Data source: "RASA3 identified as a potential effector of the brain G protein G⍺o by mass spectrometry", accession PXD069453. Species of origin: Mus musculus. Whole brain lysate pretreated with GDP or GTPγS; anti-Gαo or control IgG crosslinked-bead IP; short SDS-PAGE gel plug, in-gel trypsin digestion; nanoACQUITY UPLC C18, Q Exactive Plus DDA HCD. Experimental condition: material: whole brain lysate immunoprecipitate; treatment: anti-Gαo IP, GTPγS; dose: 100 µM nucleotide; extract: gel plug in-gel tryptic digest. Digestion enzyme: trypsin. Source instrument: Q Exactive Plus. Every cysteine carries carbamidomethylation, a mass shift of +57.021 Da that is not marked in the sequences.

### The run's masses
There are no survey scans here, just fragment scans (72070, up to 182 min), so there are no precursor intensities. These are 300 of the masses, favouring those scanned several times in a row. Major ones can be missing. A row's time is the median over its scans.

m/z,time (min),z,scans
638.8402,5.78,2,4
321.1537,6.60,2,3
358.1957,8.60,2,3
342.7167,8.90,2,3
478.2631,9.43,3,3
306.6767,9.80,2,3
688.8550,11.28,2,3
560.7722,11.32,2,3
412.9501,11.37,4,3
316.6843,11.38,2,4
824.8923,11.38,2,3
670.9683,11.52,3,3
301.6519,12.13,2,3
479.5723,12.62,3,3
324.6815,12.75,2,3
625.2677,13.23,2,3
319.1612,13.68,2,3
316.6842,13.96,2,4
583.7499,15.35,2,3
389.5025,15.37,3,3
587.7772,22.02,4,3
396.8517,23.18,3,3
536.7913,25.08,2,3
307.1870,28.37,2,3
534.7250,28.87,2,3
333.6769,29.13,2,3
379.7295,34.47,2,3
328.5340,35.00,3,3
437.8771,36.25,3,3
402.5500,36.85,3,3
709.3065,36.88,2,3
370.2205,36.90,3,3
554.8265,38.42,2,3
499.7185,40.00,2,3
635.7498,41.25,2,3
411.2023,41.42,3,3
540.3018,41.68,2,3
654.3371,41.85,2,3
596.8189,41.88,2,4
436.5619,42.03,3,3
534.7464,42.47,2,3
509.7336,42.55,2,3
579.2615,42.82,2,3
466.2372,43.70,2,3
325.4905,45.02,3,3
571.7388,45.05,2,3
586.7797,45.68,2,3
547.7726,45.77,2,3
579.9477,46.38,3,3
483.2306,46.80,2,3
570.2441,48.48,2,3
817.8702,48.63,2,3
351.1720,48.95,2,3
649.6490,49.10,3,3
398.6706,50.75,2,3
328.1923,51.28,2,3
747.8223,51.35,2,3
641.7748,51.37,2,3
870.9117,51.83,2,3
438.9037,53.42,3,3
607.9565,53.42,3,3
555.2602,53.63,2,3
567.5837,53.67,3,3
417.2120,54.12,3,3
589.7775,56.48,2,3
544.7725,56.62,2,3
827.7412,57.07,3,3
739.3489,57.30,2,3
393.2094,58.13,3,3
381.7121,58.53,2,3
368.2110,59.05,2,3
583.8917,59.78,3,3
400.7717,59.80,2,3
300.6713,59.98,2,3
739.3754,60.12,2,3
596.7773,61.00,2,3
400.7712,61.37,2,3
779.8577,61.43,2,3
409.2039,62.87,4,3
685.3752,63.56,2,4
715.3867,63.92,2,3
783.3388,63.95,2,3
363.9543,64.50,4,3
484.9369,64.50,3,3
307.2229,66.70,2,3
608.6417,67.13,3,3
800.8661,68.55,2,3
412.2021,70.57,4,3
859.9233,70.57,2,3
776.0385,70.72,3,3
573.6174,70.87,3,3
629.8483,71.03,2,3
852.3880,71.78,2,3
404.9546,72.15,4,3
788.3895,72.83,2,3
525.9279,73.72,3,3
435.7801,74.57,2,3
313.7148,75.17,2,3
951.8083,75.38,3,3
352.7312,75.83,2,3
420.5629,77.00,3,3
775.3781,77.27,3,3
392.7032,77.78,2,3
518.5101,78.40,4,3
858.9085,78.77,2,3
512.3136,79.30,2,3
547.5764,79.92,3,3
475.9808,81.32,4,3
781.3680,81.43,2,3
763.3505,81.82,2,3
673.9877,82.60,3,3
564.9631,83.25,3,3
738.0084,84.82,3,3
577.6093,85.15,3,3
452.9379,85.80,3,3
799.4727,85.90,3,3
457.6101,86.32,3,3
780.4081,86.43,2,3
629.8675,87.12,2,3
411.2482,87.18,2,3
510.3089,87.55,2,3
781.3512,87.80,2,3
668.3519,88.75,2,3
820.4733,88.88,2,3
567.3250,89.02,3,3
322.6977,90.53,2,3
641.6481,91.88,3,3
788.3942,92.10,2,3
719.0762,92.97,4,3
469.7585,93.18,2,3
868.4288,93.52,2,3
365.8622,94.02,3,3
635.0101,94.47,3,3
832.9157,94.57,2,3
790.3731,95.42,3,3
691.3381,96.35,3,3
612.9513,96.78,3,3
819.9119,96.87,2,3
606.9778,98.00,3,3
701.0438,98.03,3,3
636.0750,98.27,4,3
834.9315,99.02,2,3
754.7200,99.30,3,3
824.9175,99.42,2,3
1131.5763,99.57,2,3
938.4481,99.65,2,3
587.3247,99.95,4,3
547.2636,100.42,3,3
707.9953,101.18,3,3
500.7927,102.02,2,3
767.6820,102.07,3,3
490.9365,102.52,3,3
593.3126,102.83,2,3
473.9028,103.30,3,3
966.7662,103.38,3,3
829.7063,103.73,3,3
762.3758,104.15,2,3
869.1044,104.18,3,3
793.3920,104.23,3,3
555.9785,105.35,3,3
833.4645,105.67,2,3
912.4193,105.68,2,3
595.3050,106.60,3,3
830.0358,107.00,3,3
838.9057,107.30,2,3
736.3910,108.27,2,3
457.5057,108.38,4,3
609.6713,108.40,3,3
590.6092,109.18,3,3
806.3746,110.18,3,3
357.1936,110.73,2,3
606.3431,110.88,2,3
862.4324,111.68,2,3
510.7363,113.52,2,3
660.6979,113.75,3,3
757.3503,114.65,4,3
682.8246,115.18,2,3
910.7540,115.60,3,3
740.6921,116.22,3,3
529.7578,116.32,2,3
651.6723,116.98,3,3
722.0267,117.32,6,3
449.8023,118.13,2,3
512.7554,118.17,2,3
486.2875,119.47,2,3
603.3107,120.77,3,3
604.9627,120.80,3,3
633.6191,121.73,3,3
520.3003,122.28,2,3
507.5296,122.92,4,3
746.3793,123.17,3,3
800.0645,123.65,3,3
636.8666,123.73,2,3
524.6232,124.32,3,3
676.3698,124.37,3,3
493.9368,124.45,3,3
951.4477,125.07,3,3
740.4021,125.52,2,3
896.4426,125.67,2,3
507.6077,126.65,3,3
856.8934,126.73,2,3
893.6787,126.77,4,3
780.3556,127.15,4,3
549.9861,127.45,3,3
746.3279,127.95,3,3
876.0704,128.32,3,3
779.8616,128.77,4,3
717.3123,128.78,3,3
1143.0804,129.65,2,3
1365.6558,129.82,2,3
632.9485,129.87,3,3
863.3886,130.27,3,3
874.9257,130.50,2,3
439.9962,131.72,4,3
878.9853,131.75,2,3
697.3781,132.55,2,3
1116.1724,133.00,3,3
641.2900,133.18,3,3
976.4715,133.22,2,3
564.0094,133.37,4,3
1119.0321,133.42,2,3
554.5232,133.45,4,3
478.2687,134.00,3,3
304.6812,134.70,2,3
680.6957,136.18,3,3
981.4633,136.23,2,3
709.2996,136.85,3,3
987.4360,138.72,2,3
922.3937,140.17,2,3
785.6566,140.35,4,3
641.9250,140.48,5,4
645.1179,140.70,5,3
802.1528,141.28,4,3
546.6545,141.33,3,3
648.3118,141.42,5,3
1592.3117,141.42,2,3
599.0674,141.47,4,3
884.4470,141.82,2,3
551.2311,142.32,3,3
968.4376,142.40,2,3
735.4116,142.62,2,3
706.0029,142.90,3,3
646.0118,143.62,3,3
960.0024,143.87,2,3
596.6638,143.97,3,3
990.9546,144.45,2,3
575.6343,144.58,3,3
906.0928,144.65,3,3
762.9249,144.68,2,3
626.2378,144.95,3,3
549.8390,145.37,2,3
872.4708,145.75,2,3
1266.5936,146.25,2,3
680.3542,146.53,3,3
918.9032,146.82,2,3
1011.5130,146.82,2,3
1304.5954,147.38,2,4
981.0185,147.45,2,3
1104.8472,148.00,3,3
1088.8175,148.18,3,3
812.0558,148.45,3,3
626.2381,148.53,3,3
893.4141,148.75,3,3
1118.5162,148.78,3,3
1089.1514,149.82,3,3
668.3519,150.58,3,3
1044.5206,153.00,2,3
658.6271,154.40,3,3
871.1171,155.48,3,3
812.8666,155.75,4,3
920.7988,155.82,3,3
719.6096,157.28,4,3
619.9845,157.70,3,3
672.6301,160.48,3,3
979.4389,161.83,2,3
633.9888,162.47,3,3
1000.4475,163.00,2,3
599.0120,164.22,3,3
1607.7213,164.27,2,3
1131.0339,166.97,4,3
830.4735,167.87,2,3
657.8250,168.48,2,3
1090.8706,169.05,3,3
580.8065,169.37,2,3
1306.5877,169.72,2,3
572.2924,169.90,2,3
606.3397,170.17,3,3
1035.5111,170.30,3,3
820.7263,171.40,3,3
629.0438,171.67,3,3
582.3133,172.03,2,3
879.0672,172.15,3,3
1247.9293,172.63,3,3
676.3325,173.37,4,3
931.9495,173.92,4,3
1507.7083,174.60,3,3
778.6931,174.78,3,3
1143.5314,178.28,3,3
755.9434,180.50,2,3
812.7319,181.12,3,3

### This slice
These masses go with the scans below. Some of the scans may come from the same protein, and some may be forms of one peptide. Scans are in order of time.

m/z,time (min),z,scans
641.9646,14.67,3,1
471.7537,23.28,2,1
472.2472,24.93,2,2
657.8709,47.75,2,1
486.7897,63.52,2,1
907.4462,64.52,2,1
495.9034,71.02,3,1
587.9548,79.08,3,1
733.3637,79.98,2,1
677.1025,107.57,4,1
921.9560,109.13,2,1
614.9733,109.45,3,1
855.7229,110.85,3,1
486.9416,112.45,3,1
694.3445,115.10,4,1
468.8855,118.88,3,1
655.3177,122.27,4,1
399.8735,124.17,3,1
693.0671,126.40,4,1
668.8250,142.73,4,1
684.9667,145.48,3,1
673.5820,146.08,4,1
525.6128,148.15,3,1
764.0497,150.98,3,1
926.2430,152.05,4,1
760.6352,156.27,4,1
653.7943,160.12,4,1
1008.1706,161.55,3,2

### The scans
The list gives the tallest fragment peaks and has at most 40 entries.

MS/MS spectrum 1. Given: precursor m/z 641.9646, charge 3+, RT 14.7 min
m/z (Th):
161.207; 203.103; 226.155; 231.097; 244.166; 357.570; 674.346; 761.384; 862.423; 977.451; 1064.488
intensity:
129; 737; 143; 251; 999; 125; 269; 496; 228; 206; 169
Sequence: TEKEEDKSDTSSSQQPK
Posterior probability: 0.90
From: Protein piccolo (Pclo, Q9QYX7)
Marked peaks: 244.166 = y2 | 203.103 = a2 | 761.384 = y7 | 674.346 = y6 | 231.097 = b2 | 862.423 = y8 | 977.451 = y9 | 1064.488 = y10 | 226.155 = y2-H2O

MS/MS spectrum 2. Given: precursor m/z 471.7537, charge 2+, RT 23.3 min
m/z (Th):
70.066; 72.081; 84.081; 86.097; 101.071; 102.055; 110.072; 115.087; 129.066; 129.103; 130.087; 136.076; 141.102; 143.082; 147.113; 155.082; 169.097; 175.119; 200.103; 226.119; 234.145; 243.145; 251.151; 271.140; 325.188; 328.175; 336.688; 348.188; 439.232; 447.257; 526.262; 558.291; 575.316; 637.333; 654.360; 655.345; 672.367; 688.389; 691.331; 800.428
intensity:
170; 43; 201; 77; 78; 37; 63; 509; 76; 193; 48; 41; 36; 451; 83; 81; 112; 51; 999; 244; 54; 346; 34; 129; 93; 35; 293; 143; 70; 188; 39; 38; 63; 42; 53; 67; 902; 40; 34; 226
Sequence: AAGAPQVNSK
Posterior probability: 0.99
From: Neurabin-2 (Ppp1r9b, Q6R891)
Marked peaks: 200.103 = b3 | 672.367 = y6 | 115.087 = a2 | 143.082 = b2 | 243.145 = a4 | 336.688 = y6++ | 226.119 = int(PQ) | 800.428 = y8 | 84.081 = immonium K-NH3 | 129.103 = y1-H2O | 447.257 = y4 | 70.066 = immonium P | 348.188 = y3 | 271.140 = b4 | 169.097 = int(AP) | 325.188 = int(PQV) | 147.113 = y1 | 101.071 = immonium Q | 129.066 = int(AG) | 439.232 = int(PQVN) | 655.345 = y6-NH3 | 575.316 = y5 | 234.145 = y2 | 654.360 = y6-H2O | 130.087 = y1-NH3 | 72.081 = immonium V | 526.262 = int(PQVNS) | 558.291 = y5-NH3 | 141.102 = int(AP-CO) | 328.175 = y6-NH3++

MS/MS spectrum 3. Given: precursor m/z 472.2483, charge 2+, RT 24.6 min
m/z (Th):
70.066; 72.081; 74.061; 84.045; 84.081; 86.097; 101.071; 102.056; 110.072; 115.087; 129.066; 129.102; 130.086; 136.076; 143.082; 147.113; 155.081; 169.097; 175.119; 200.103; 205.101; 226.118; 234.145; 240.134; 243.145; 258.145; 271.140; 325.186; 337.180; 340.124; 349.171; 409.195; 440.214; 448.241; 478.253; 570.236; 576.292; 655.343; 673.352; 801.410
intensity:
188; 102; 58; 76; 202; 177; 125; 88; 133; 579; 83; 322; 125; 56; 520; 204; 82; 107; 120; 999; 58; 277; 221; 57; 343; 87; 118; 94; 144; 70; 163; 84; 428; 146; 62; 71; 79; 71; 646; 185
Relative to scan 2, the neutral mass is about 0.99 Da heavier. Shared peaks include scan 2's b2, b3, b4, y1 and y2. Moved by the same mass, divided by the ion's charge: that scan's y3 to 349.171, y4 to 448.241, y6 to 673.352, y6++ to 337.180, y8 to 801.410.
Sequence: AAGAPQVN[Deamidated]SK
Posterior probability: 0.99
From: Neurabin-2 (Ppp1r9b, Q6R891)
Marked peaks: 200.103 = b3 | 673.352 = y6 | 115.087 = a2 | 143.082 = b2 | 440.214 = int(PQVN[Deamidated]) | 243.145 = a4 | 129.102 = y1-H2O | 226.118 = int(PQ) | 234.145 = y2 | 147.113 = y1 | 84.081 = immonium K-NH3 | 70.066 = immonium P | 801.410 = y8 | 349.171 = y3 | 448.241 = y4 | 337.180 = y6++ | 130.086 = y1-NH3 | 101.071 = immonium Q | 271.140 = b4 | 169.097 = int(AP) | 72.081 = immonium V | 325.186 = int(PQV) | 129.066 = int(AG) | 84.045 = immonium Q-NH3 | 655.343 = y6-H2O

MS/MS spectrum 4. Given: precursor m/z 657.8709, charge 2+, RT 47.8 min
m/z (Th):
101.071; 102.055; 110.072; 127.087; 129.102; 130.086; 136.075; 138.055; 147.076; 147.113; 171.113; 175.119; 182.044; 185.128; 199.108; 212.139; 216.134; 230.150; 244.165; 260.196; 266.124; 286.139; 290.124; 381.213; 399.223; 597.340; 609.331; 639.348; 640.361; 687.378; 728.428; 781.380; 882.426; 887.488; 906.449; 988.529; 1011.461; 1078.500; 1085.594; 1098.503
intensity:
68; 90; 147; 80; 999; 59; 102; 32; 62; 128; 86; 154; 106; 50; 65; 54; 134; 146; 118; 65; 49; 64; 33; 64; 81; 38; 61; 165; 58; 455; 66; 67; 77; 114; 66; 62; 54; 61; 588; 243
Sequence: TKPTSLPISQSR
Posterior probability: 0.90
From: Protein piccolo (Pclo, Q9QYX7)
Marked peaks: 1085.594 = y10 | 687.378 = y6 | 175.119 = y1 | 230.150 = b2 | 887.488 = y8 | 399.223 = int(PTSL) | 101.071 = immonium Q | 286.139 = int(PTS) | 212.139 = b2-H2O
Further peaks fit a co-eluting peptide: SKSETGDSSIFR, charge 2, m/z 657.32; its peaks: 216.134 = b2 | 609.331 = y5 | 781.380 = y7 | 882.426 = y8 | 1098.503 = y10

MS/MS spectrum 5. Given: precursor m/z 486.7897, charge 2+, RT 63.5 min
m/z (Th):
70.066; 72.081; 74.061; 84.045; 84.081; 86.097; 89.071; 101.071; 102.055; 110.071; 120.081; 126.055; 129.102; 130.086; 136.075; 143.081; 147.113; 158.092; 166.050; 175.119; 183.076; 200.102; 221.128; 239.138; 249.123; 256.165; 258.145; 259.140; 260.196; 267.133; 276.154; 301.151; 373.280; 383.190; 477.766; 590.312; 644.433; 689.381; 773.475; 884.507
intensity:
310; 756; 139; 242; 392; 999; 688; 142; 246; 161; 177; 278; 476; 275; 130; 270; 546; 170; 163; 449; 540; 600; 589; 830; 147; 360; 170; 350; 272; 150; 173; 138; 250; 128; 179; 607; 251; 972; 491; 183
Sequence: AQEATVLLK
Posterior probability: 0.99
From: Spectrin beta chain, erythrocytic (Sptb, P15508)
Marked peaks: 86.097 = immonium L/I | 72.081 = immonium V | 200.102 = b2 | 147.113 = y1 | 183.076 = b2-NH3 | 773.475 = y7 | 129.102 = y1-H2O | 84.081 = immonium K-NH3 | 130.086 = y1-NH3 | 260.196 = y2 | 644.433 = y6 | 373.280 = y3 | 102.055 = immonium E | 84.045 = immonium E-H2O | 884.507 = y8-NH3 | 101.071 = immonium Q | 74.061 = immonium T | 301.151 = a3

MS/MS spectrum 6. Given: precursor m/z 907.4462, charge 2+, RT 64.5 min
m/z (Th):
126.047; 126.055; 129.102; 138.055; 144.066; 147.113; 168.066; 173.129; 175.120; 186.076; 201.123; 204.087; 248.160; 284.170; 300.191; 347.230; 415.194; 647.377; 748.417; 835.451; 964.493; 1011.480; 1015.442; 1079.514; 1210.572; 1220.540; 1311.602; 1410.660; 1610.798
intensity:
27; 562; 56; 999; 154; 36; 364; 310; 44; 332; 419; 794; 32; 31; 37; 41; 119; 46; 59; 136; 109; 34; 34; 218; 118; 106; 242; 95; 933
Sequence: TVVTMDESTSNVVTK and O-linked sugar of composition HexNAc1 (+203.079 Da), position not fixed by the fragments
Posterior probability: 0.90
From: Protein piccolo (Pclo, Q9QYX7)
Marked peaks: 138.055 = ox HexNAc fragment | 1610.798 = Y0 | 204.087 = ox HexNAc | 201.123 = b2 | 168.066 = ox HexNAc-2H2O | 186.076 = ox HexNAc-H2O | 173.129 = a2 | 1311.602 = y12 | 1079.514 = y10 | 144.066 = ox HexNAc fragment | 835.451 = y8 | 1210.572 = y11 | 964.493 = y9 | 1410.660 = y13 | 748.417 = y7 | 129.102 = y1-H2O | 647.377 = y6 | 347.230 = y3 | 300.191 = b3 | 147.113 = y1 | 248.160 = y2

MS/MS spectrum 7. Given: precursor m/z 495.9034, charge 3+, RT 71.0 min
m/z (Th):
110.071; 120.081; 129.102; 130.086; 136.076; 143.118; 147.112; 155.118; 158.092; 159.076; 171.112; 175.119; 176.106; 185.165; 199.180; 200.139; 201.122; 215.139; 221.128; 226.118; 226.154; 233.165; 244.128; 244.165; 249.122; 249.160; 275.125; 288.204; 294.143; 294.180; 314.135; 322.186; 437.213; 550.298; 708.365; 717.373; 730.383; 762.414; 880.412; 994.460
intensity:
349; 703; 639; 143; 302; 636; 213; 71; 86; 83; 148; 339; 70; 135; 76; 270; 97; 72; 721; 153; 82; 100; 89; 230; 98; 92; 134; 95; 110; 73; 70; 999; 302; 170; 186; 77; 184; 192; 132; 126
Sequence: TFDKNGDGTIDFR
Posterior probability: 0.99
From: Visinin-like protein 1 (Vsnl1, P62761) (or a close relative)
Marked peaks: 322.186 = y2 | 221.128 = a2 | 120.081 = immonium F | 175.119 = y1 | 437.213 = y3 | 708.365 = y6 | 550.298 = y4 | 880.412 = y8 | 994.460 = y9 | 249.122 = b2 | 244.128 = int(DK) | 158.092 = y1-NH3 | 159.076 = int(GT) | 215.139 = int(TI)

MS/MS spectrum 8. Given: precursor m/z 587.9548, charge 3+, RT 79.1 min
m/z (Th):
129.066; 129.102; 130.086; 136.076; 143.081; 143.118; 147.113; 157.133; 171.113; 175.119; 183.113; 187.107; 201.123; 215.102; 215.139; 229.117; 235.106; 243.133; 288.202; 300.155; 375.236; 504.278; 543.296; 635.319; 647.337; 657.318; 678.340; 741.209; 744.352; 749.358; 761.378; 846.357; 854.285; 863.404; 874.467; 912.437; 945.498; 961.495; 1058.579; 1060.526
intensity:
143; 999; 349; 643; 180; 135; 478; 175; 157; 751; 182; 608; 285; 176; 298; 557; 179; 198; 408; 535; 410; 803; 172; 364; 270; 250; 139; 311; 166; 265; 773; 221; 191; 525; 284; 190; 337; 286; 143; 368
Sequence: LKDGENLENNMESLR
Posterior probability: 0.98
From: Ras GTPase-activating protein 3 (Rasa3, Q60790)
Marked peaks: 504.278 = y4 | 175.119 = y1 | 863.404 = y7 | 375.236 = y3 | 288.202 = y2 | 635.319 = y5 | 749.358 = y6 | 657.318 = b6

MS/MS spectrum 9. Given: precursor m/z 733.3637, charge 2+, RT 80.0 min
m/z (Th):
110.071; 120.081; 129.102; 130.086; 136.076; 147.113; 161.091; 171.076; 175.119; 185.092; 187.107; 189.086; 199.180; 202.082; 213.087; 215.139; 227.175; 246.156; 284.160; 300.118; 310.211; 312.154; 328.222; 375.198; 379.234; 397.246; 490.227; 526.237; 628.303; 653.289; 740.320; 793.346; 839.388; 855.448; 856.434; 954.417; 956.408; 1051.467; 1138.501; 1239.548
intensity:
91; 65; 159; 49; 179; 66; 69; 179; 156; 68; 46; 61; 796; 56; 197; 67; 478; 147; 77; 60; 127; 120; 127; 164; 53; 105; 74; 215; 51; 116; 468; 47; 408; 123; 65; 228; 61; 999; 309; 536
Sequence: LLTSPDVSYDEAR
Posterior probability: 0.99
From: Spectrin beta chain, erythrocytic (Sptb, P15508)
Marked peaks: 1051.467 = y9 | 199.180 = a2 | 1239.548 = y11 | 227.175 = b2 | 740.320 = y6 | 839.388 = y7 | 1138.501 = y10 | 954.417 = y8 | 526.237 = y9++ | 213.087 = int(PD) | 136.076 = immonium Y | 171.076 = int(TS-H2O) | 375.198 = y3 | 175.119 = y1 | 246.156 = y2 | 328.222 = b3 | 310.211 = b3-H2O | 312.154 = int(PDV) | 653.289 = y5 | 397.246 = b4-H2O | 490.227 = y4 | 161.091 = int(TS-CO) | 185.092 = int(SP) | 215.139 = int(LT) | 189.086 = int(TS) | 300.118 = int(SPD) | 187.107 = int(VS)

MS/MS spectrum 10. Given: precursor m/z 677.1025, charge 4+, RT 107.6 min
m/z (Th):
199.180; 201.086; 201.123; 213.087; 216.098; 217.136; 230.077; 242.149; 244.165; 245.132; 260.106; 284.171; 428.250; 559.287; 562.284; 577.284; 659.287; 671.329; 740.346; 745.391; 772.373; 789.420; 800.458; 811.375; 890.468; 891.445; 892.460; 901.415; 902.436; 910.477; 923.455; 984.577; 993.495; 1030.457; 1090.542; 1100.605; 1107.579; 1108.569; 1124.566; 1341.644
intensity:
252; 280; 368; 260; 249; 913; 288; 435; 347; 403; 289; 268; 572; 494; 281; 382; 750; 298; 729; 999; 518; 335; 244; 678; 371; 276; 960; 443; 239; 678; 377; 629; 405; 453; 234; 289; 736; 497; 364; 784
Sequence: LAGMHYLHVTLKPTIEEICQSHK
Posterior probability: 0.90
From: Ras GTPase-activating protein 3 (Rasa3, Q60790)
Marked peaks: 1341.644 = y11 | 659.287 = y5 | 772.373 = y6 | 1030.457 = y8 | 901.415 = y7 | 242.149 = b3 | 923.455 = b8 | 671.329 = y11++ | 260.106 = int(AGM) | 562.284 = b10++ | 284.171 = y2

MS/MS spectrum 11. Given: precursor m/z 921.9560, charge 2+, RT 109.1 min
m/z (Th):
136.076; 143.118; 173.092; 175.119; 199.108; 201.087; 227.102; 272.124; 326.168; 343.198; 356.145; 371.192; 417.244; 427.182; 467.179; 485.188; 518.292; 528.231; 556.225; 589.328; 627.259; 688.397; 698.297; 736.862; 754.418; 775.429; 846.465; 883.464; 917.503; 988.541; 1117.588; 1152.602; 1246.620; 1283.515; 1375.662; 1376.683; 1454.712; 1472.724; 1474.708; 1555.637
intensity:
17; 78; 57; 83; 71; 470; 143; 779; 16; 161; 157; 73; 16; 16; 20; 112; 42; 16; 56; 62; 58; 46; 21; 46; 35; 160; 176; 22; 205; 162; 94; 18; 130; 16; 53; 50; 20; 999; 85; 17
Sequence: AEAVPEEEAAASVATLER
Posterior probability: 0.99
From: Neurabin-2 (Ppp1r9b, Q6R891)
Marked peaks: 1472.724 = y14 | 272.124 = b3 | 201.087 = b2 | 917.503 = y9 | 846.465 = y8 | 988.541 = y10 | 343.198 = a4 | 775.429 = y7 | 356.145 = int(PEE) | 227.102 = int(PE) | 1246.620 = y12 | 485.188 = int(PEEE) | 1117.588 = y11 | 175.119 = y1 | 371.192 = b4 | 199.108 = int(PE-CO) | 589.328 = y5 | 627.259 = int(PEEEAA) | 173.092 = a2 | 556.225 = int(PEEEA) | 1375.662 = y13 | 688.397 = y6 | 736.862 = y14++ | 518.292 = y4 | 1454.712 = y14-H2O | 326.168 = int(VPE) | 417.244 = y3

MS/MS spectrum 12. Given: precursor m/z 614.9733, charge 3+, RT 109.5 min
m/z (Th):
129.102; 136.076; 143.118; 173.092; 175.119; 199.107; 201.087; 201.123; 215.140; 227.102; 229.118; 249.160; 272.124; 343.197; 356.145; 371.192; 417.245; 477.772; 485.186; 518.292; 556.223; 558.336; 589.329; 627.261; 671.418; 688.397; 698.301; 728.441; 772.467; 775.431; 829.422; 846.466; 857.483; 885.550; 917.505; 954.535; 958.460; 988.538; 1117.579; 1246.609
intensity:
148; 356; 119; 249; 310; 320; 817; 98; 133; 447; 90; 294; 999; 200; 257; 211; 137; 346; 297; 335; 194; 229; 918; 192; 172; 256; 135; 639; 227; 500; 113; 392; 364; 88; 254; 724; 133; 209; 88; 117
Same neutral mass as scan 11, in a different charge state and at about the same time. The peaks in common include scan 11's y4, y5, y6, y7, y8, y9, y10 and y11.
Sequence: AEAVPEEEAAASVATLER
Posterior probability: 0.99
From: Neurabin-2 (Ppp1r9b, Q6R891)
Marked peaks: 272.124 = b3 | 589.329 = y5 | 201.087 = b2 | 775.431 = y7 | 227.102 = int(PE) | 846.466 = y8 | 518.292 = y4 | 199.107 = int(PE-CO) | 175.119 = y1 | 485.186 = int(PEEE) | 356.145 = int(PEE) | 688.397 = y6 | 917.505 = y9 | 173.092 = a2 | 371.192 = b4 | 988.538 = y10 | 343.197 = a4 | 556.223 = int(PEEEA) | 627.261 = int(PEEEAA) | 417.245 = y3 | 215.140 = int(TL) | 1117.579 = y11

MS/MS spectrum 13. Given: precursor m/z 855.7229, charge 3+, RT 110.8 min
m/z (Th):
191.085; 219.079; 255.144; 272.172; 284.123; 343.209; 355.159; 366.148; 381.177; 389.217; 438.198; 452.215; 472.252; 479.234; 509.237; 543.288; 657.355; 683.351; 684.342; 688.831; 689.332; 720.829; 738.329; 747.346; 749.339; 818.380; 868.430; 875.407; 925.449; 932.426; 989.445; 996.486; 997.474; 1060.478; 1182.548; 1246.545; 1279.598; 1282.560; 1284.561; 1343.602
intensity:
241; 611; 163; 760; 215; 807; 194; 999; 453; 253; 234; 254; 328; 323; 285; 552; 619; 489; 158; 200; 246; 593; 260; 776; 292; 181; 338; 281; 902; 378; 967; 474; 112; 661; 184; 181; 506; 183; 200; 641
Sequence: SMFLQMGTTAGPPGEAGGGAGM[Oxidation]AEAPR
Posterior probability: 0.99
From: Neurabin-2 (Ppp1r9b, Q6R891)
Marked peaks: 366.148 = b3 | 989.445 = y11 | 925.449 = y11-CH4SO | 343.209 = y3 | 747.346 = y7 | 272.172 = y2 | 1060.478 = y12 | 1343.602 = y15 | 219.079 = b2 | 720.829 = y16++ | 543.288 = y5 | 1279.598 = y15-CH4SO | 683.351 = y7-CH4SO | 996.486 = y12-CH4SO | 381.177 = int(PPGE) | 932.426 = y10 | 868.430 = y10-CH4SO | 472.252 = y4 | 479.234 = b4 | 749.339 = y17++ | 509.237 = int(PPGEAG) | 875.407 = y9 | 738.329 = b6 | 452.215 = int(PPGEA) | 389.217 = int(FLQ) | 689.332 = y16-CH4SO++ iso1 | 191.085 = a2 | 284.123 = int(PGE) | 688.831 = y16-CH4SO++ | 355.159 = int(PGEA) | 1182.548 = y14-CH4SO | 1246.545 = y14 | 818.380 = y8 | 255.144 = y2-NH3

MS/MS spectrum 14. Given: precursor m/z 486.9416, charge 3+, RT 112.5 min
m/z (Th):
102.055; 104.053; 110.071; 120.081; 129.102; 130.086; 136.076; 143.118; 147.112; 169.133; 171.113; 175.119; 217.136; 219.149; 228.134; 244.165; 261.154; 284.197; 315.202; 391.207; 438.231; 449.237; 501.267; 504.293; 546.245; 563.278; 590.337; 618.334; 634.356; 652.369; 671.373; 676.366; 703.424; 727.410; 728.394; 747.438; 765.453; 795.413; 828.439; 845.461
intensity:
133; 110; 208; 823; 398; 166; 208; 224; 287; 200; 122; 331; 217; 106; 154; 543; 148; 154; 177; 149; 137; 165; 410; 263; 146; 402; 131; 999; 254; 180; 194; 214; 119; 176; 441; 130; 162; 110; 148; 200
Sequence: RFSLNLGGIADAPK
Posterior probability: 0.99
From: Protein piccolo (Pclo, Q9QYX7)
Marked peaks: 618.334 = b5 | 120.081 = immonium F | 244.165 = y2 | 728.394 = y8 | 501.267 = y5 | 129.102 = y1-H2O | 147.112 = y1 | 504.293 = b4 | 143.118 = int(LG-CO) | 845.461 = b8 | 671.373 = y7 | 315.202 = y3 | 130.086 = y1-NH3 | 228.134 = int(LN) | 391.207 = b3 | 828.439 = b8-NH3 | 590.337 = a5 | 171.113 = int(LG)

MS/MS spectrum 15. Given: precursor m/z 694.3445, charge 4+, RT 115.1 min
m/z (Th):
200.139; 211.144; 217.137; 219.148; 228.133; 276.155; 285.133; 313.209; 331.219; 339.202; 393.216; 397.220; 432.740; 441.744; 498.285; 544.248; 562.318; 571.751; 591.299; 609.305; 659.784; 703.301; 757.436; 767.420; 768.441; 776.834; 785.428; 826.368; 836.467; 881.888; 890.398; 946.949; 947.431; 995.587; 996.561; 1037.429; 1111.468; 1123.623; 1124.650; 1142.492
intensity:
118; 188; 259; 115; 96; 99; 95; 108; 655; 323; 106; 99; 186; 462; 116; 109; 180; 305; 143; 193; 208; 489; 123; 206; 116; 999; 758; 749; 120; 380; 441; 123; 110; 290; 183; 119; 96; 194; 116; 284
Sequence: KIHFSTAPIQVFSTYSNEDYDRR
Posterior probability: 0.90
From: Neurabin-2 (Ppp1r9b, Q6R891)
Marked peaks: 776.834 = y12++ | 785.428 = b7 | 826.368 = y13++ | 331.219 = y2 | 703.301 = y11++ | 441.744 = b8++ | 890.398 = y14++ | 881.888 = y14-NH3++ | 339.202 = int(PIQ) | 659.784 = y10++ | 767.420 = b7-H2O | 1123.623 = b10 | 609.305 = y4 | 211.144 = int(PI) | 432.740 = b8-H2O++ | 562.318 = b10++ | 591.299 = y4-H2O | 757.436 = a7 | 1037.429 = y8-NH3 | 200.139 = int(QV-CO) | 498.285 = b9++ | 313.209 = y2-H2O | 393.216 = b7++ | 228.133 = int(QV) | 285.133 = y6+++

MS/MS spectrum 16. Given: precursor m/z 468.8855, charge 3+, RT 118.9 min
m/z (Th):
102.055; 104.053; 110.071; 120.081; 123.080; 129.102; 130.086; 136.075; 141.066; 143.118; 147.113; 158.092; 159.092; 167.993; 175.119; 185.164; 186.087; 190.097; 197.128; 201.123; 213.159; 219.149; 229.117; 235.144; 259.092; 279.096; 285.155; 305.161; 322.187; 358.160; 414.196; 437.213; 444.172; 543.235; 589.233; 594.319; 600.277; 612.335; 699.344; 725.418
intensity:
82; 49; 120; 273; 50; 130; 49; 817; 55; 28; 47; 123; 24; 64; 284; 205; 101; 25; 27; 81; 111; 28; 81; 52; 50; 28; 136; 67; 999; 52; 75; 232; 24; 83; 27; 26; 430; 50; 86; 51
Sequence: NAVEEYVYDFR
Posterior probability: 0.99
From: Heat shock 70 kDa protein 4L (Hspa4l, P48722)
Marked peaks: 322.187 = y2 | 136.075 = immonium Y | 600.277 = y4 | 175.119 = y1 | 120.081 = immonium F | 437.213 = y3 | 285.155 = b3 | 158.092 = a2 | 186.087 = b2 | 699.344 = y5 | 543.235 = b5 | 102.055 = immonium E | 229.117 = int(VE) | 201.123 = int(VE-CO) | 414.196 = b4 | 305.161 = y2-NH3 | 358.160 = int(VEE) | 259.092 = int(EE) | 279.096 = int(YD)

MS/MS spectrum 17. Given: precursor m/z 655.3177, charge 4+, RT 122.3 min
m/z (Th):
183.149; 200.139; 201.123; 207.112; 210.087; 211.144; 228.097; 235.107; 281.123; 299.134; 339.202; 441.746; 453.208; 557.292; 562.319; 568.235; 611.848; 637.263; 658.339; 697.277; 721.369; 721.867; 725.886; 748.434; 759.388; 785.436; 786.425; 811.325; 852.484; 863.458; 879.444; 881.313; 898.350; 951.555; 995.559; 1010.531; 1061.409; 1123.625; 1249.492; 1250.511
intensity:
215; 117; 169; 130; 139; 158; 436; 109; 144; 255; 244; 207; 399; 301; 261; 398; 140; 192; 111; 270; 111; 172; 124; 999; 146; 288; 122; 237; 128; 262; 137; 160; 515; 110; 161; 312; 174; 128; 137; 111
Against scan 15, this peptide measures about 156.11 Da lighter. Recurring here: that scan's b7, b8++, b10 and b10++. Moved by the same mass: scan 15's y4 to 453.208 (y3 here).
Sequence: KIHFSTAPIQVFSTYSNEDYDR
Posterior probability: 0.99
From: Neurabin-2 (Ppp1r9b, Q6R891)
Marked peaks: 898.350 = y7 | 453.208 = y3 | 568.235 = y4 | 785.436 = b7 | 697.277 = y5 | 562.319 = b10++ | 339.202 = int(PIQ) | 811.325 = y6 | 441.746 = b8++ | 1061.409 = y8 | 995.559 = b9 | 611.848 = b11++ | 1249.492 = y10 | 1123.625 = b10

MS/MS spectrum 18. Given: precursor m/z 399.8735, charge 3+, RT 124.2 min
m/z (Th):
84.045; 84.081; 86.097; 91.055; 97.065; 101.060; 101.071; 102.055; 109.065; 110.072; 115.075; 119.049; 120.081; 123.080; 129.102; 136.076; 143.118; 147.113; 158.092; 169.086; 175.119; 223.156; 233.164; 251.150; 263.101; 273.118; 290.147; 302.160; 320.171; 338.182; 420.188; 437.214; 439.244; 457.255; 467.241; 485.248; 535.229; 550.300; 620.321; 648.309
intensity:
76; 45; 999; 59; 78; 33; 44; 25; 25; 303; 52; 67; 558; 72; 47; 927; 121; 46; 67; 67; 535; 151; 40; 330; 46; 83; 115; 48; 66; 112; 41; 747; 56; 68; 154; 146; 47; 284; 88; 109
Sequence: HLSFYIFDR
Posterior probability: 0.99
From: Ras GTPase-activating protein 3 (Rasa3, Q60790)
Marked peaks: 86.097 = immonium L/I | 136.076 = immonium Y | 437.214 = y3 | 120.081 = immonium F | 175.119 = y1 | 251.150 = b2 | 110.072 = immonium H | 550.300 = y4 | 467.241 = b4-H2O | 223.156 = a2 | 485.248 = b4 | 290.147 = y2 | 338.182 = b3 | 648.309 = b5 | 620.321 = a5 | 273.118 = y2-NH3 | 457.255 = a4 | 158.092 = y1-NH3 | 320.171 = b3-H2O | 263.101 = int(FD) | 420.188 = y3-NH3

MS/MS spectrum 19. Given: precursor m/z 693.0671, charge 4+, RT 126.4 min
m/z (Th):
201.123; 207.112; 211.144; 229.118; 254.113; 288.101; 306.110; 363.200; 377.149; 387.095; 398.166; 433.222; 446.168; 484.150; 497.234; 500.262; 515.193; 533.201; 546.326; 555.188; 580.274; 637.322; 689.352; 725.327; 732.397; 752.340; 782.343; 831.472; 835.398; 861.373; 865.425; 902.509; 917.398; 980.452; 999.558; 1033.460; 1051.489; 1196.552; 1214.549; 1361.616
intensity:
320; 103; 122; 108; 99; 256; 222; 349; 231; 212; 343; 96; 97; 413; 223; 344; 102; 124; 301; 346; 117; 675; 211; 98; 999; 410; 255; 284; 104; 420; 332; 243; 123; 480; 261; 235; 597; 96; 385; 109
Sequence: SSMASSPISSISADSFYADIDHHTSR
Posterior probability: 0.99
From: Protein piccolo (Pclo, Q9QYX7)
Marked peaks: 637.322 = y5 | 1051.489 = y9 | 980.452 = y8 | 861.373 = y15++ | 752.340 = y6 | 1214.549 = y10 | 363.200 = y3 | 500.262 = y4 | 865.425 = y7 | 201.123 = int(IS) | 288.101 = b3-H2O | 782.343 = y13++ | 1033.460 = y9-H2O | 377.149 = b4 | 306.110 = b3 | 533.201 = b6-H2O | 917.398 = b10-H2O | 211.144 = int(PI) | 1361.616 = y11 | 229.118 = int(DI) | 446.168 = b5-H2O | 1196.552 = y10-H2O | 433.222 = y7++

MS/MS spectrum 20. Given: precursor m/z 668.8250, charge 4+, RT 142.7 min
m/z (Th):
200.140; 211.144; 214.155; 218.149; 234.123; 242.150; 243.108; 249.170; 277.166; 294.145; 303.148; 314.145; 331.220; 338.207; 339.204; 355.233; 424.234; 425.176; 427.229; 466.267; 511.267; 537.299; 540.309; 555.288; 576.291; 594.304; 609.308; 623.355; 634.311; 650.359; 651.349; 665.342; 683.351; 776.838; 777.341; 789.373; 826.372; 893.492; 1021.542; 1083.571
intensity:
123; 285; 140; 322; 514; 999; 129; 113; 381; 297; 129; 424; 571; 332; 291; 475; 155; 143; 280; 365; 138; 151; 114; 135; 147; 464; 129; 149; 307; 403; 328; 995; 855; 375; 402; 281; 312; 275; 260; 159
Sequence: [Delta:H(2)C(2)]-IHFSTAPIQVFSTYSNEDYDRR
Posterior probability: 0.40
Next best: something else - 0.60
From: Neurabin-2 (Ppp1r9b, Q6R891), if the peptide is right
Marked peaks: 665.342 = b6-H2O | 683.351 = b6 | 331.220 = y2 | 594.304 = b5-H2O | 777.341 = y12++ iso1 | 277.166 = b2 | 776.838 = y12++ | 826.372 = y13++ | 339.204 = int(PIQ) | 893.492 = b8 | 1021.542 = b9 | 424.234 = b3 | 511.267 = b4 | 609.308 = y4 | 249.170 = a2

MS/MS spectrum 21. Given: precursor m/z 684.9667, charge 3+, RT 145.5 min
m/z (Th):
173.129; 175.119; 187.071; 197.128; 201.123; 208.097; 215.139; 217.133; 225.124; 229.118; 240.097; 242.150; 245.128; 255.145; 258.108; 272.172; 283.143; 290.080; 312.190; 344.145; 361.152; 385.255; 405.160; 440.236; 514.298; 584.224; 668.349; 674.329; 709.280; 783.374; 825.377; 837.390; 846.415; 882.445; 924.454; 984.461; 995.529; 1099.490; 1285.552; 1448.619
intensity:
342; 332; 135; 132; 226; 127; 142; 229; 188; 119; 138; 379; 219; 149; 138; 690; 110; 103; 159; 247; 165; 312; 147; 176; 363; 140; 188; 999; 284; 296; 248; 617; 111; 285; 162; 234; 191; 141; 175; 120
Sequence: SLCPFYGEDFYCEIPR
Posterior probability: 0.99
From: Ras GTPase-activating protein 3 (Rasa3, Q60790)
Marked peaks: 674.329 = y5 | 272.172 = y2 | 837.390 = y6 | 514.298 = y4 | 173.129 = a2 | 175.119 = y1 | 385.255 = y3 | 709.280 = int(PFYGED) | 984.461 = y7 | 217.133 = int(PF-CO) | 201.123 = b2 | 245.128 = int(PF) | 1285.552 = y10 | 361.152 = b3 | 255.145 = y2-NH3 | 405.160 = int(CPF) | 1099.490 = y8 | 187.071 = int(GE) | 1448.619 = y11 | 290.080 = int(CE)

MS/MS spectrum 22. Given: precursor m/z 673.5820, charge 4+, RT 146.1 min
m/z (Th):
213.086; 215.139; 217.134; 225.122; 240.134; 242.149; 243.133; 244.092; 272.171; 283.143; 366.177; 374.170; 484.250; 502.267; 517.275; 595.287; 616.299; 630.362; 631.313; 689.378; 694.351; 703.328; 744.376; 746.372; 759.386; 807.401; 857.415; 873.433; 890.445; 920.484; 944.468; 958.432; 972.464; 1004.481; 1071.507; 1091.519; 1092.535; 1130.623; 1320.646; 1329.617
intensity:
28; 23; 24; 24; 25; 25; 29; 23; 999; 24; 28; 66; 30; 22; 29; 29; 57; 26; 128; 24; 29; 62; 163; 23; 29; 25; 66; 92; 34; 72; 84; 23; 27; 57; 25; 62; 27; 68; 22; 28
Sequence: KEPFELEAFYTNLHEVPYPDPR
Posterior probability: 0.90
From: Heat shock 70 kDa protein 4L (Hspa4l, P48722)
Marked peaks: 272.171 = y2 | 744.376 = y6 | 631.313 = b5 | 873.433 = b7 | 944.468 = b8 | 374.170 = int(EPF) | 1091.519 = y9-H2O | 616.299 = int(PFELE) | 484.250 = y4 | 243.133 = int(EL) | 213.086 = int(PD) | 366.177 = int(HEV) | 972.464 = y8 | 807.401 = b20+++ | 240.134 = b2-H2O | 225.122 = int(EL-H2O) | 215.139 = int(EL-CO) | 502.267 = b4

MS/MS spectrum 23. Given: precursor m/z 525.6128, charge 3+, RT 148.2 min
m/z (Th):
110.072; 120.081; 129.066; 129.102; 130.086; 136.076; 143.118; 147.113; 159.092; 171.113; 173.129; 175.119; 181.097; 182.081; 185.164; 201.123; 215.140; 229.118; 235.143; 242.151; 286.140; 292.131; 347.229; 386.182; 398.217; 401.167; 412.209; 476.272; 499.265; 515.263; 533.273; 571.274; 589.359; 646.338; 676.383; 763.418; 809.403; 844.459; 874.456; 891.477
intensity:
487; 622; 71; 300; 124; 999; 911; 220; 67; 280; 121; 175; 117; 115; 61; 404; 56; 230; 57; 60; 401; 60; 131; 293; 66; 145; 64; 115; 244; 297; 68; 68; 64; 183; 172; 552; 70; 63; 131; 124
Sequence: GIDLGDIQSSIESIK
Posterior probability: 0.99
From: Oxysterol-binding protein-related protein 8 (Osbpl8, B9EJ86)
Marked peaks: 143.118 = a2 | 763.418 = y7 | 286.140 = b3 | 129.102 = y1-H2O | 171.113 = b2 | 147.113 = y1 | 676.383 = y6 | 401.167 = int(DLGD) | 347.229 = y3 | 874.456 = y8-NH3 | 891.477 = y8 | 130.086 = y1-NH3 | 476.272 = y4 | 571.274 = b6 | 589.359 = y5

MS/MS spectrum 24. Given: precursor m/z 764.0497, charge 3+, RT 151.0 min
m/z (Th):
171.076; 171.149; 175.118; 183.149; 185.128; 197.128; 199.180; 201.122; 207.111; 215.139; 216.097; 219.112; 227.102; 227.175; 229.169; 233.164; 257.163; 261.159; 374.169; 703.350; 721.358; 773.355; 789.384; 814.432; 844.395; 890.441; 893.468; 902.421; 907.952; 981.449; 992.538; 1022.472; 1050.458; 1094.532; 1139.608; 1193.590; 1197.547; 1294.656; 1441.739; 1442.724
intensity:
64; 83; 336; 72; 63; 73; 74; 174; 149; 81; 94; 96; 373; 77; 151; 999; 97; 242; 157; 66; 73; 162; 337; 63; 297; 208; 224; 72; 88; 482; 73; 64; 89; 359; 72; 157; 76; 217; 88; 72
Sequence: FITNPEFFTVLHANYSAYR
Posterior probability: 0.99
From: E3 ubiquitin-protein ligase HECW1 (Hecw1, Q8K4P8)
Marked peaks: 233.164 = a2 | 981.449 = y8 | 227.102 = int(PE) | 1094.532 = y9 | 175.118 = y1 | 844.395 = y7 | 261.159 = b2 | 1294.656 = y11 | 201.122 = int(TV) | 773.355 = y6 | 374.169 = int(PEF) | 1193.590 = y10 | 216.097 = int(TN) | 907.952 = y15++ | 1441.739 = y12 | 215.139 = int(IT) | 721.358 = y12++ | 197.128 = int(IT-H2O)

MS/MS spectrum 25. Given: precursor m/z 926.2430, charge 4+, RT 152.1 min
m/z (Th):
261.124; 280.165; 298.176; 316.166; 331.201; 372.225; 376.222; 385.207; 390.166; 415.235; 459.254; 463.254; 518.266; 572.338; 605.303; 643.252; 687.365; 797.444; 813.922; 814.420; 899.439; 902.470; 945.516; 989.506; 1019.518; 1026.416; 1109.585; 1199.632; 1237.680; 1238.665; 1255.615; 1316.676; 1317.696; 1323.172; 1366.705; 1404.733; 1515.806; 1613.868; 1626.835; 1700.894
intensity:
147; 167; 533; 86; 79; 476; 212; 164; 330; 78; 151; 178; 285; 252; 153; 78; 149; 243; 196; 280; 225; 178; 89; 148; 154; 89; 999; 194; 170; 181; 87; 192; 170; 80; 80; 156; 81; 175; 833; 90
Sequence: VLYSPISPLSPGHALEPAFVPYEKPLPDDISPQK
Posterior probability: 0.90
From: Protein piccolo (Pclo, Q9QYX7)
Marked peaks: 1109.585 = y10 | 1626.835 = y14 | 298.176 = int(SPI) | 372.225 = y3 | 390.166 = int(PYE) | 814.420 = y14++ iso1 | 572.338 = y5 | 899.439 = y8 | 376.222 = b3 | 813.922 = y14++ | 463.254 = b4 | 1237.680 = y11 | 280.165 = int(SPI-H2O) | 385.207 = int(SPIS) | 605.303 = int(PGHALE) | 459.254 = y4 | 687.365 = y6 | 261.124 = int(PY) | 316.166 = int(PAF) | 1366.705 = y12 | 1323.172 = y24++ | 415.235 = int(PAFV)

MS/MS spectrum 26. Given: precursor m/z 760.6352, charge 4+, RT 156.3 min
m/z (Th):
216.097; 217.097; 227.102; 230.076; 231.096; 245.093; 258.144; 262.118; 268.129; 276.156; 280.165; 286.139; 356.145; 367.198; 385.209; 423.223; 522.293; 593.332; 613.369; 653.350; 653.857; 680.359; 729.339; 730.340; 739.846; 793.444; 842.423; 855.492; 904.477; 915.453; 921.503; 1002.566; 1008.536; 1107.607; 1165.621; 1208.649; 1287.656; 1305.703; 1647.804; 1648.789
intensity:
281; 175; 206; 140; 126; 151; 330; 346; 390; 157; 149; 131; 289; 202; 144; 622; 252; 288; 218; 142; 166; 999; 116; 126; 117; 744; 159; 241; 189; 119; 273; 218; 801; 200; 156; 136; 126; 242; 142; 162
Sequence: FNGSTEALDKLDADAVSPTVSQLSAVFEK
Posterior probability: 0.90
From: Neurabin-2 (Ppp1r9b, Q6R891)
Marked peaks: 680.359 = y6 | 1008.536 = y9 | 793.444 = y7 | 423.223 = y3 | 262.118 = b2 | 258.144 = y2-H2O | 593.332 = y5 | 216.097 = int(SQ) | 921.503 = y8 | 522.293 = y4 | 1305.703 = y12 | 1107.607 = y10 | 904.477 = y8-NH3 | 653.857 = y12++ iso1 | 276.156 = y2 | 245.093 = b2-NH3 | 385.209 = int(VSPT) | 653.350 = y12++ | 1647.804 = b16 | 1208.649 = y11 | 286.139 = int(DAV) | 231.096 = int(TE) | 730.340 = b14-H2O++

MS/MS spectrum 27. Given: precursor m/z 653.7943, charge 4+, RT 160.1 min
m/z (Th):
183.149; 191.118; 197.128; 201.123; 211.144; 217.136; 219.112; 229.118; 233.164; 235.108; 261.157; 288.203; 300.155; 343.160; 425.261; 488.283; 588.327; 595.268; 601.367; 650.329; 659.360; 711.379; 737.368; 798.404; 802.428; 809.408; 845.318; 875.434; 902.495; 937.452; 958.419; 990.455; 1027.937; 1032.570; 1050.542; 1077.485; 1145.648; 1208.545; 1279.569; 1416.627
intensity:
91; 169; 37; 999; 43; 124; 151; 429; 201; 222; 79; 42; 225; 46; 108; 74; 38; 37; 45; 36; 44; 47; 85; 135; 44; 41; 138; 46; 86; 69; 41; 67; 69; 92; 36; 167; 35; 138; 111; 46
Sequence: DIAFIMDDFQHAMSDSEAYHLR
Posterior probability: 0.99
From: Protein piccolo (Pclo, Q9QYX7)
Marked peaks: 201.123 = a2 | 229.118 = b2 | 300.155 = b3 | 235.108 = int(AY) | 233.164 = int(FI-CO) | 191.118 = int(AF-CO) | 1077.485 = y9 | 219.112 = int(AF) | 1208.545 = y10 | 1279.569 = y11 | 425.261 = y3 | 261.157 = int(FI) | 990.455 = y8 | 1416.627 = y12 | 875.434 = y7 | 659.360 = y5 | 288.203 = y2 | 588.327 = y4

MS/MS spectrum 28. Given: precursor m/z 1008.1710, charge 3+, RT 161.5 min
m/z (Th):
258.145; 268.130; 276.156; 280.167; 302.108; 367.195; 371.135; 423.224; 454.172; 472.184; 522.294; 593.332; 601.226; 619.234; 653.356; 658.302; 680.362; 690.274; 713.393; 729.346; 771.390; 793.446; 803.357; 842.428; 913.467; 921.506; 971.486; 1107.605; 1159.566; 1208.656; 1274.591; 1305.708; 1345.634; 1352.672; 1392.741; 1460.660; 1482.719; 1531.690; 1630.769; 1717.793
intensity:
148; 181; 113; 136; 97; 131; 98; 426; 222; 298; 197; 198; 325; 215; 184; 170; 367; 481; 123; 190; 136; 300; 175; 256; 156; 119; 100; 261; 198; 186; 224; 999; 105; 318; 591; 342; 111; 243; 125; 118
Against scan 26, this peptide measures about 17.02 Da lighter. The peaks in common include scan 26's y5, y6, y7, y8, y10, y11, y12 and y12++. Moved by the same mass: scan 26's b16 to 1630.769.
Sequence: FN[Ammonia-loss]GSTEALDKLDADAVSPTVSQLSAVFEK
Posterior probability: 0.70
Next best: something else - 0.30
From: Neurabin-2 (Ppp1r9b, Q6R891), if the peptide is right
Marked peaks: 1305.708 = y12 | 1392.741 = y13 | 690.274 = b7 | 423.224 = y3 | 680.362 = y6 | 1460.660 = b14 | 601.226 = b6-H2O | 1352.672 = y26-NH3++ | 793.446 = y7 | 472.184 = b5-H2O | 1107.605 = y10 | 1531.690 = b15 | 1274.591 = b12 | 619.234 = b6 | 1159.566 = b11 | 593.332 = y5 | 522.294 = y4 | 1208.656 = y11 | 653.356 = y12++ | 803.357 = b8 | 258.145 = y2-H2O | 1630.769 = b16 | 921.506 = y8 | 1717.793 = b17 | 276.156 = y2 | 1345.634 = b13 | 371.135 = b4-H2O

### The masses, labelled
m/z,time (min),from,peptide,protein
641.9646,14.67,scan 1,TEKEEDKSDTSSSQQPK,Pclo
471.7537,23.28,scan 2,AAGAPQVNSK,Ppp1r9b
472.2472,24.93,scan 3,AAGAPQVN[Deamidated]SK,Ppp1r9b
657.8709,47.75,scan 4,TKPTSLPISQSR,Pclo
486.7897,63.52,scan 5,AQEATVLLK,Sptb
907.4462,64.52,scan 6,"TVVTMDESTSNVVTK and O-linked sugar of composition HexNAc1 (+203.079 Da), position not fixed by the fragments",Pclo
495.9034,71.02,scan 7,TFDKNGDGTIDFR,Vsnl1 (or a close relative)
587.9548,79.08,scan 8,LKDGENLENNMESLR,Rasa3
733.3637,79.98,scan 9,LLTSPDVSYDEAR,Sptb
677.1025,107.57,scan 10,LAGMHYLHVTLKPTIEEICQSHK,Rasa3
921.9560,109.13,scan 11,AEAVPEEEAAASVATLER,Ppp1r9b
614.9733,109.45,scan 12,AEAVPEEEAAASVATLER,Ppp1r9b
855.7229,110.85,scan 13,SMFLQMGTTAGPPGEAGGGAGM[Oxidation]AEAPR,Ppp1r9b
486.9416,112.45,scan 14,RFSLNLGGIADAPK,Pclo
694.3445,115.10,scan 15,KIHFSTAPIQVFSTYSNEDYDRR,Ppp1r9b
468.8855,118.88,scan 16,NAVEEYVYDFR,Hspa4l
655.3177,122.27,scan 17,KIHFSTAPIQVFSTYSNEDYDR,Ppp1r9b
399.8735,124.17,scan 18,HLSFYIFDR,Rasa3
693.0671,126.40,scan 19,SSMASSPISSISADSFYADIDHHTSR,Pclo
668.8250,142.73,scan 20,[Delta:H(2)C(2)]-IHFSTAPIQVFSTYSNEDYDRR (only a guess),"Ppp1r9b, if the peptide is right"
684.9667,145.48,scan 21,SLCPFYGEDFYCEIPR,Rasa3
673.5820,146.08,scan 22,KEPFELEAFYTNLHEVPYPDPR,Hspa4l
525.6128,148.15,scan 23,GIDLGDIQSSIESIK,Osbpl8
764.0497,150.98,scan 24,FITNPEFFTVLHANYSAYR,Hecw1
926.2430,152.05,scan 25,VLYSPISPLSPGHALEPAFVPYEKPLPDDISPQK,Pclo
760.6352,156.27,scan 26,FNGSTEALDKLDADAVSPTVSQLSAVFEK,Ppp1r9b
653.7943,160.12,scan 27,DIAFIMDDFQHAMSDSEAYHLR,Pclo
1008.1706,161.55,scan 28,FN[Ammonia-loss]GSTEALDKLDADAVSPTVSQLSAVFEK (uncertain),"Ppp1r9b, if the peptide is right"

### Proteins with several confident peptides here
- Scans 1, 4, 6, 14, 19, 25 and 27: 7 peptides of Protein piccolo (Pclo, Q9QYX7). These scans cover residues 842-855, 1275-1291, 2836-2850, 3552-3585, 3947-3972, 4265-4276 and 4345-4366 of its 5068 residues.
- Scans 2, 3, 11, 12, 13, 15, 17 and 26: 6 peptides of Neurabin-2 (Ppp1r9b, Q6R891). These scans cover residues 59-85, 189-217, 233-242, 347-364 and 448-470 of its 817 residues. Scans 20 and 28 may belong here too.
- Scans 5 and 9: 2 peptides of Spectrin beta chain, erythrocytic (Sptb, P15508). These scans cover residues 1255-1263 and 1286-1298 of its 2128 residues.
- Scans 8, 10, 18 and 21: 4 peptides of Ras GTPase-activating protein 3 (Rasa3, Q60790). These scans cover residues 56-71, 75-83, 386-408 and 417-431 of its 834 residues.
- Scans 16 and 22: 2 peptides of Heat shock 70 kDa protein 4L (Hspa4l, P48722). These scans cover residues 437-458 and 622-632 of its 838 residues.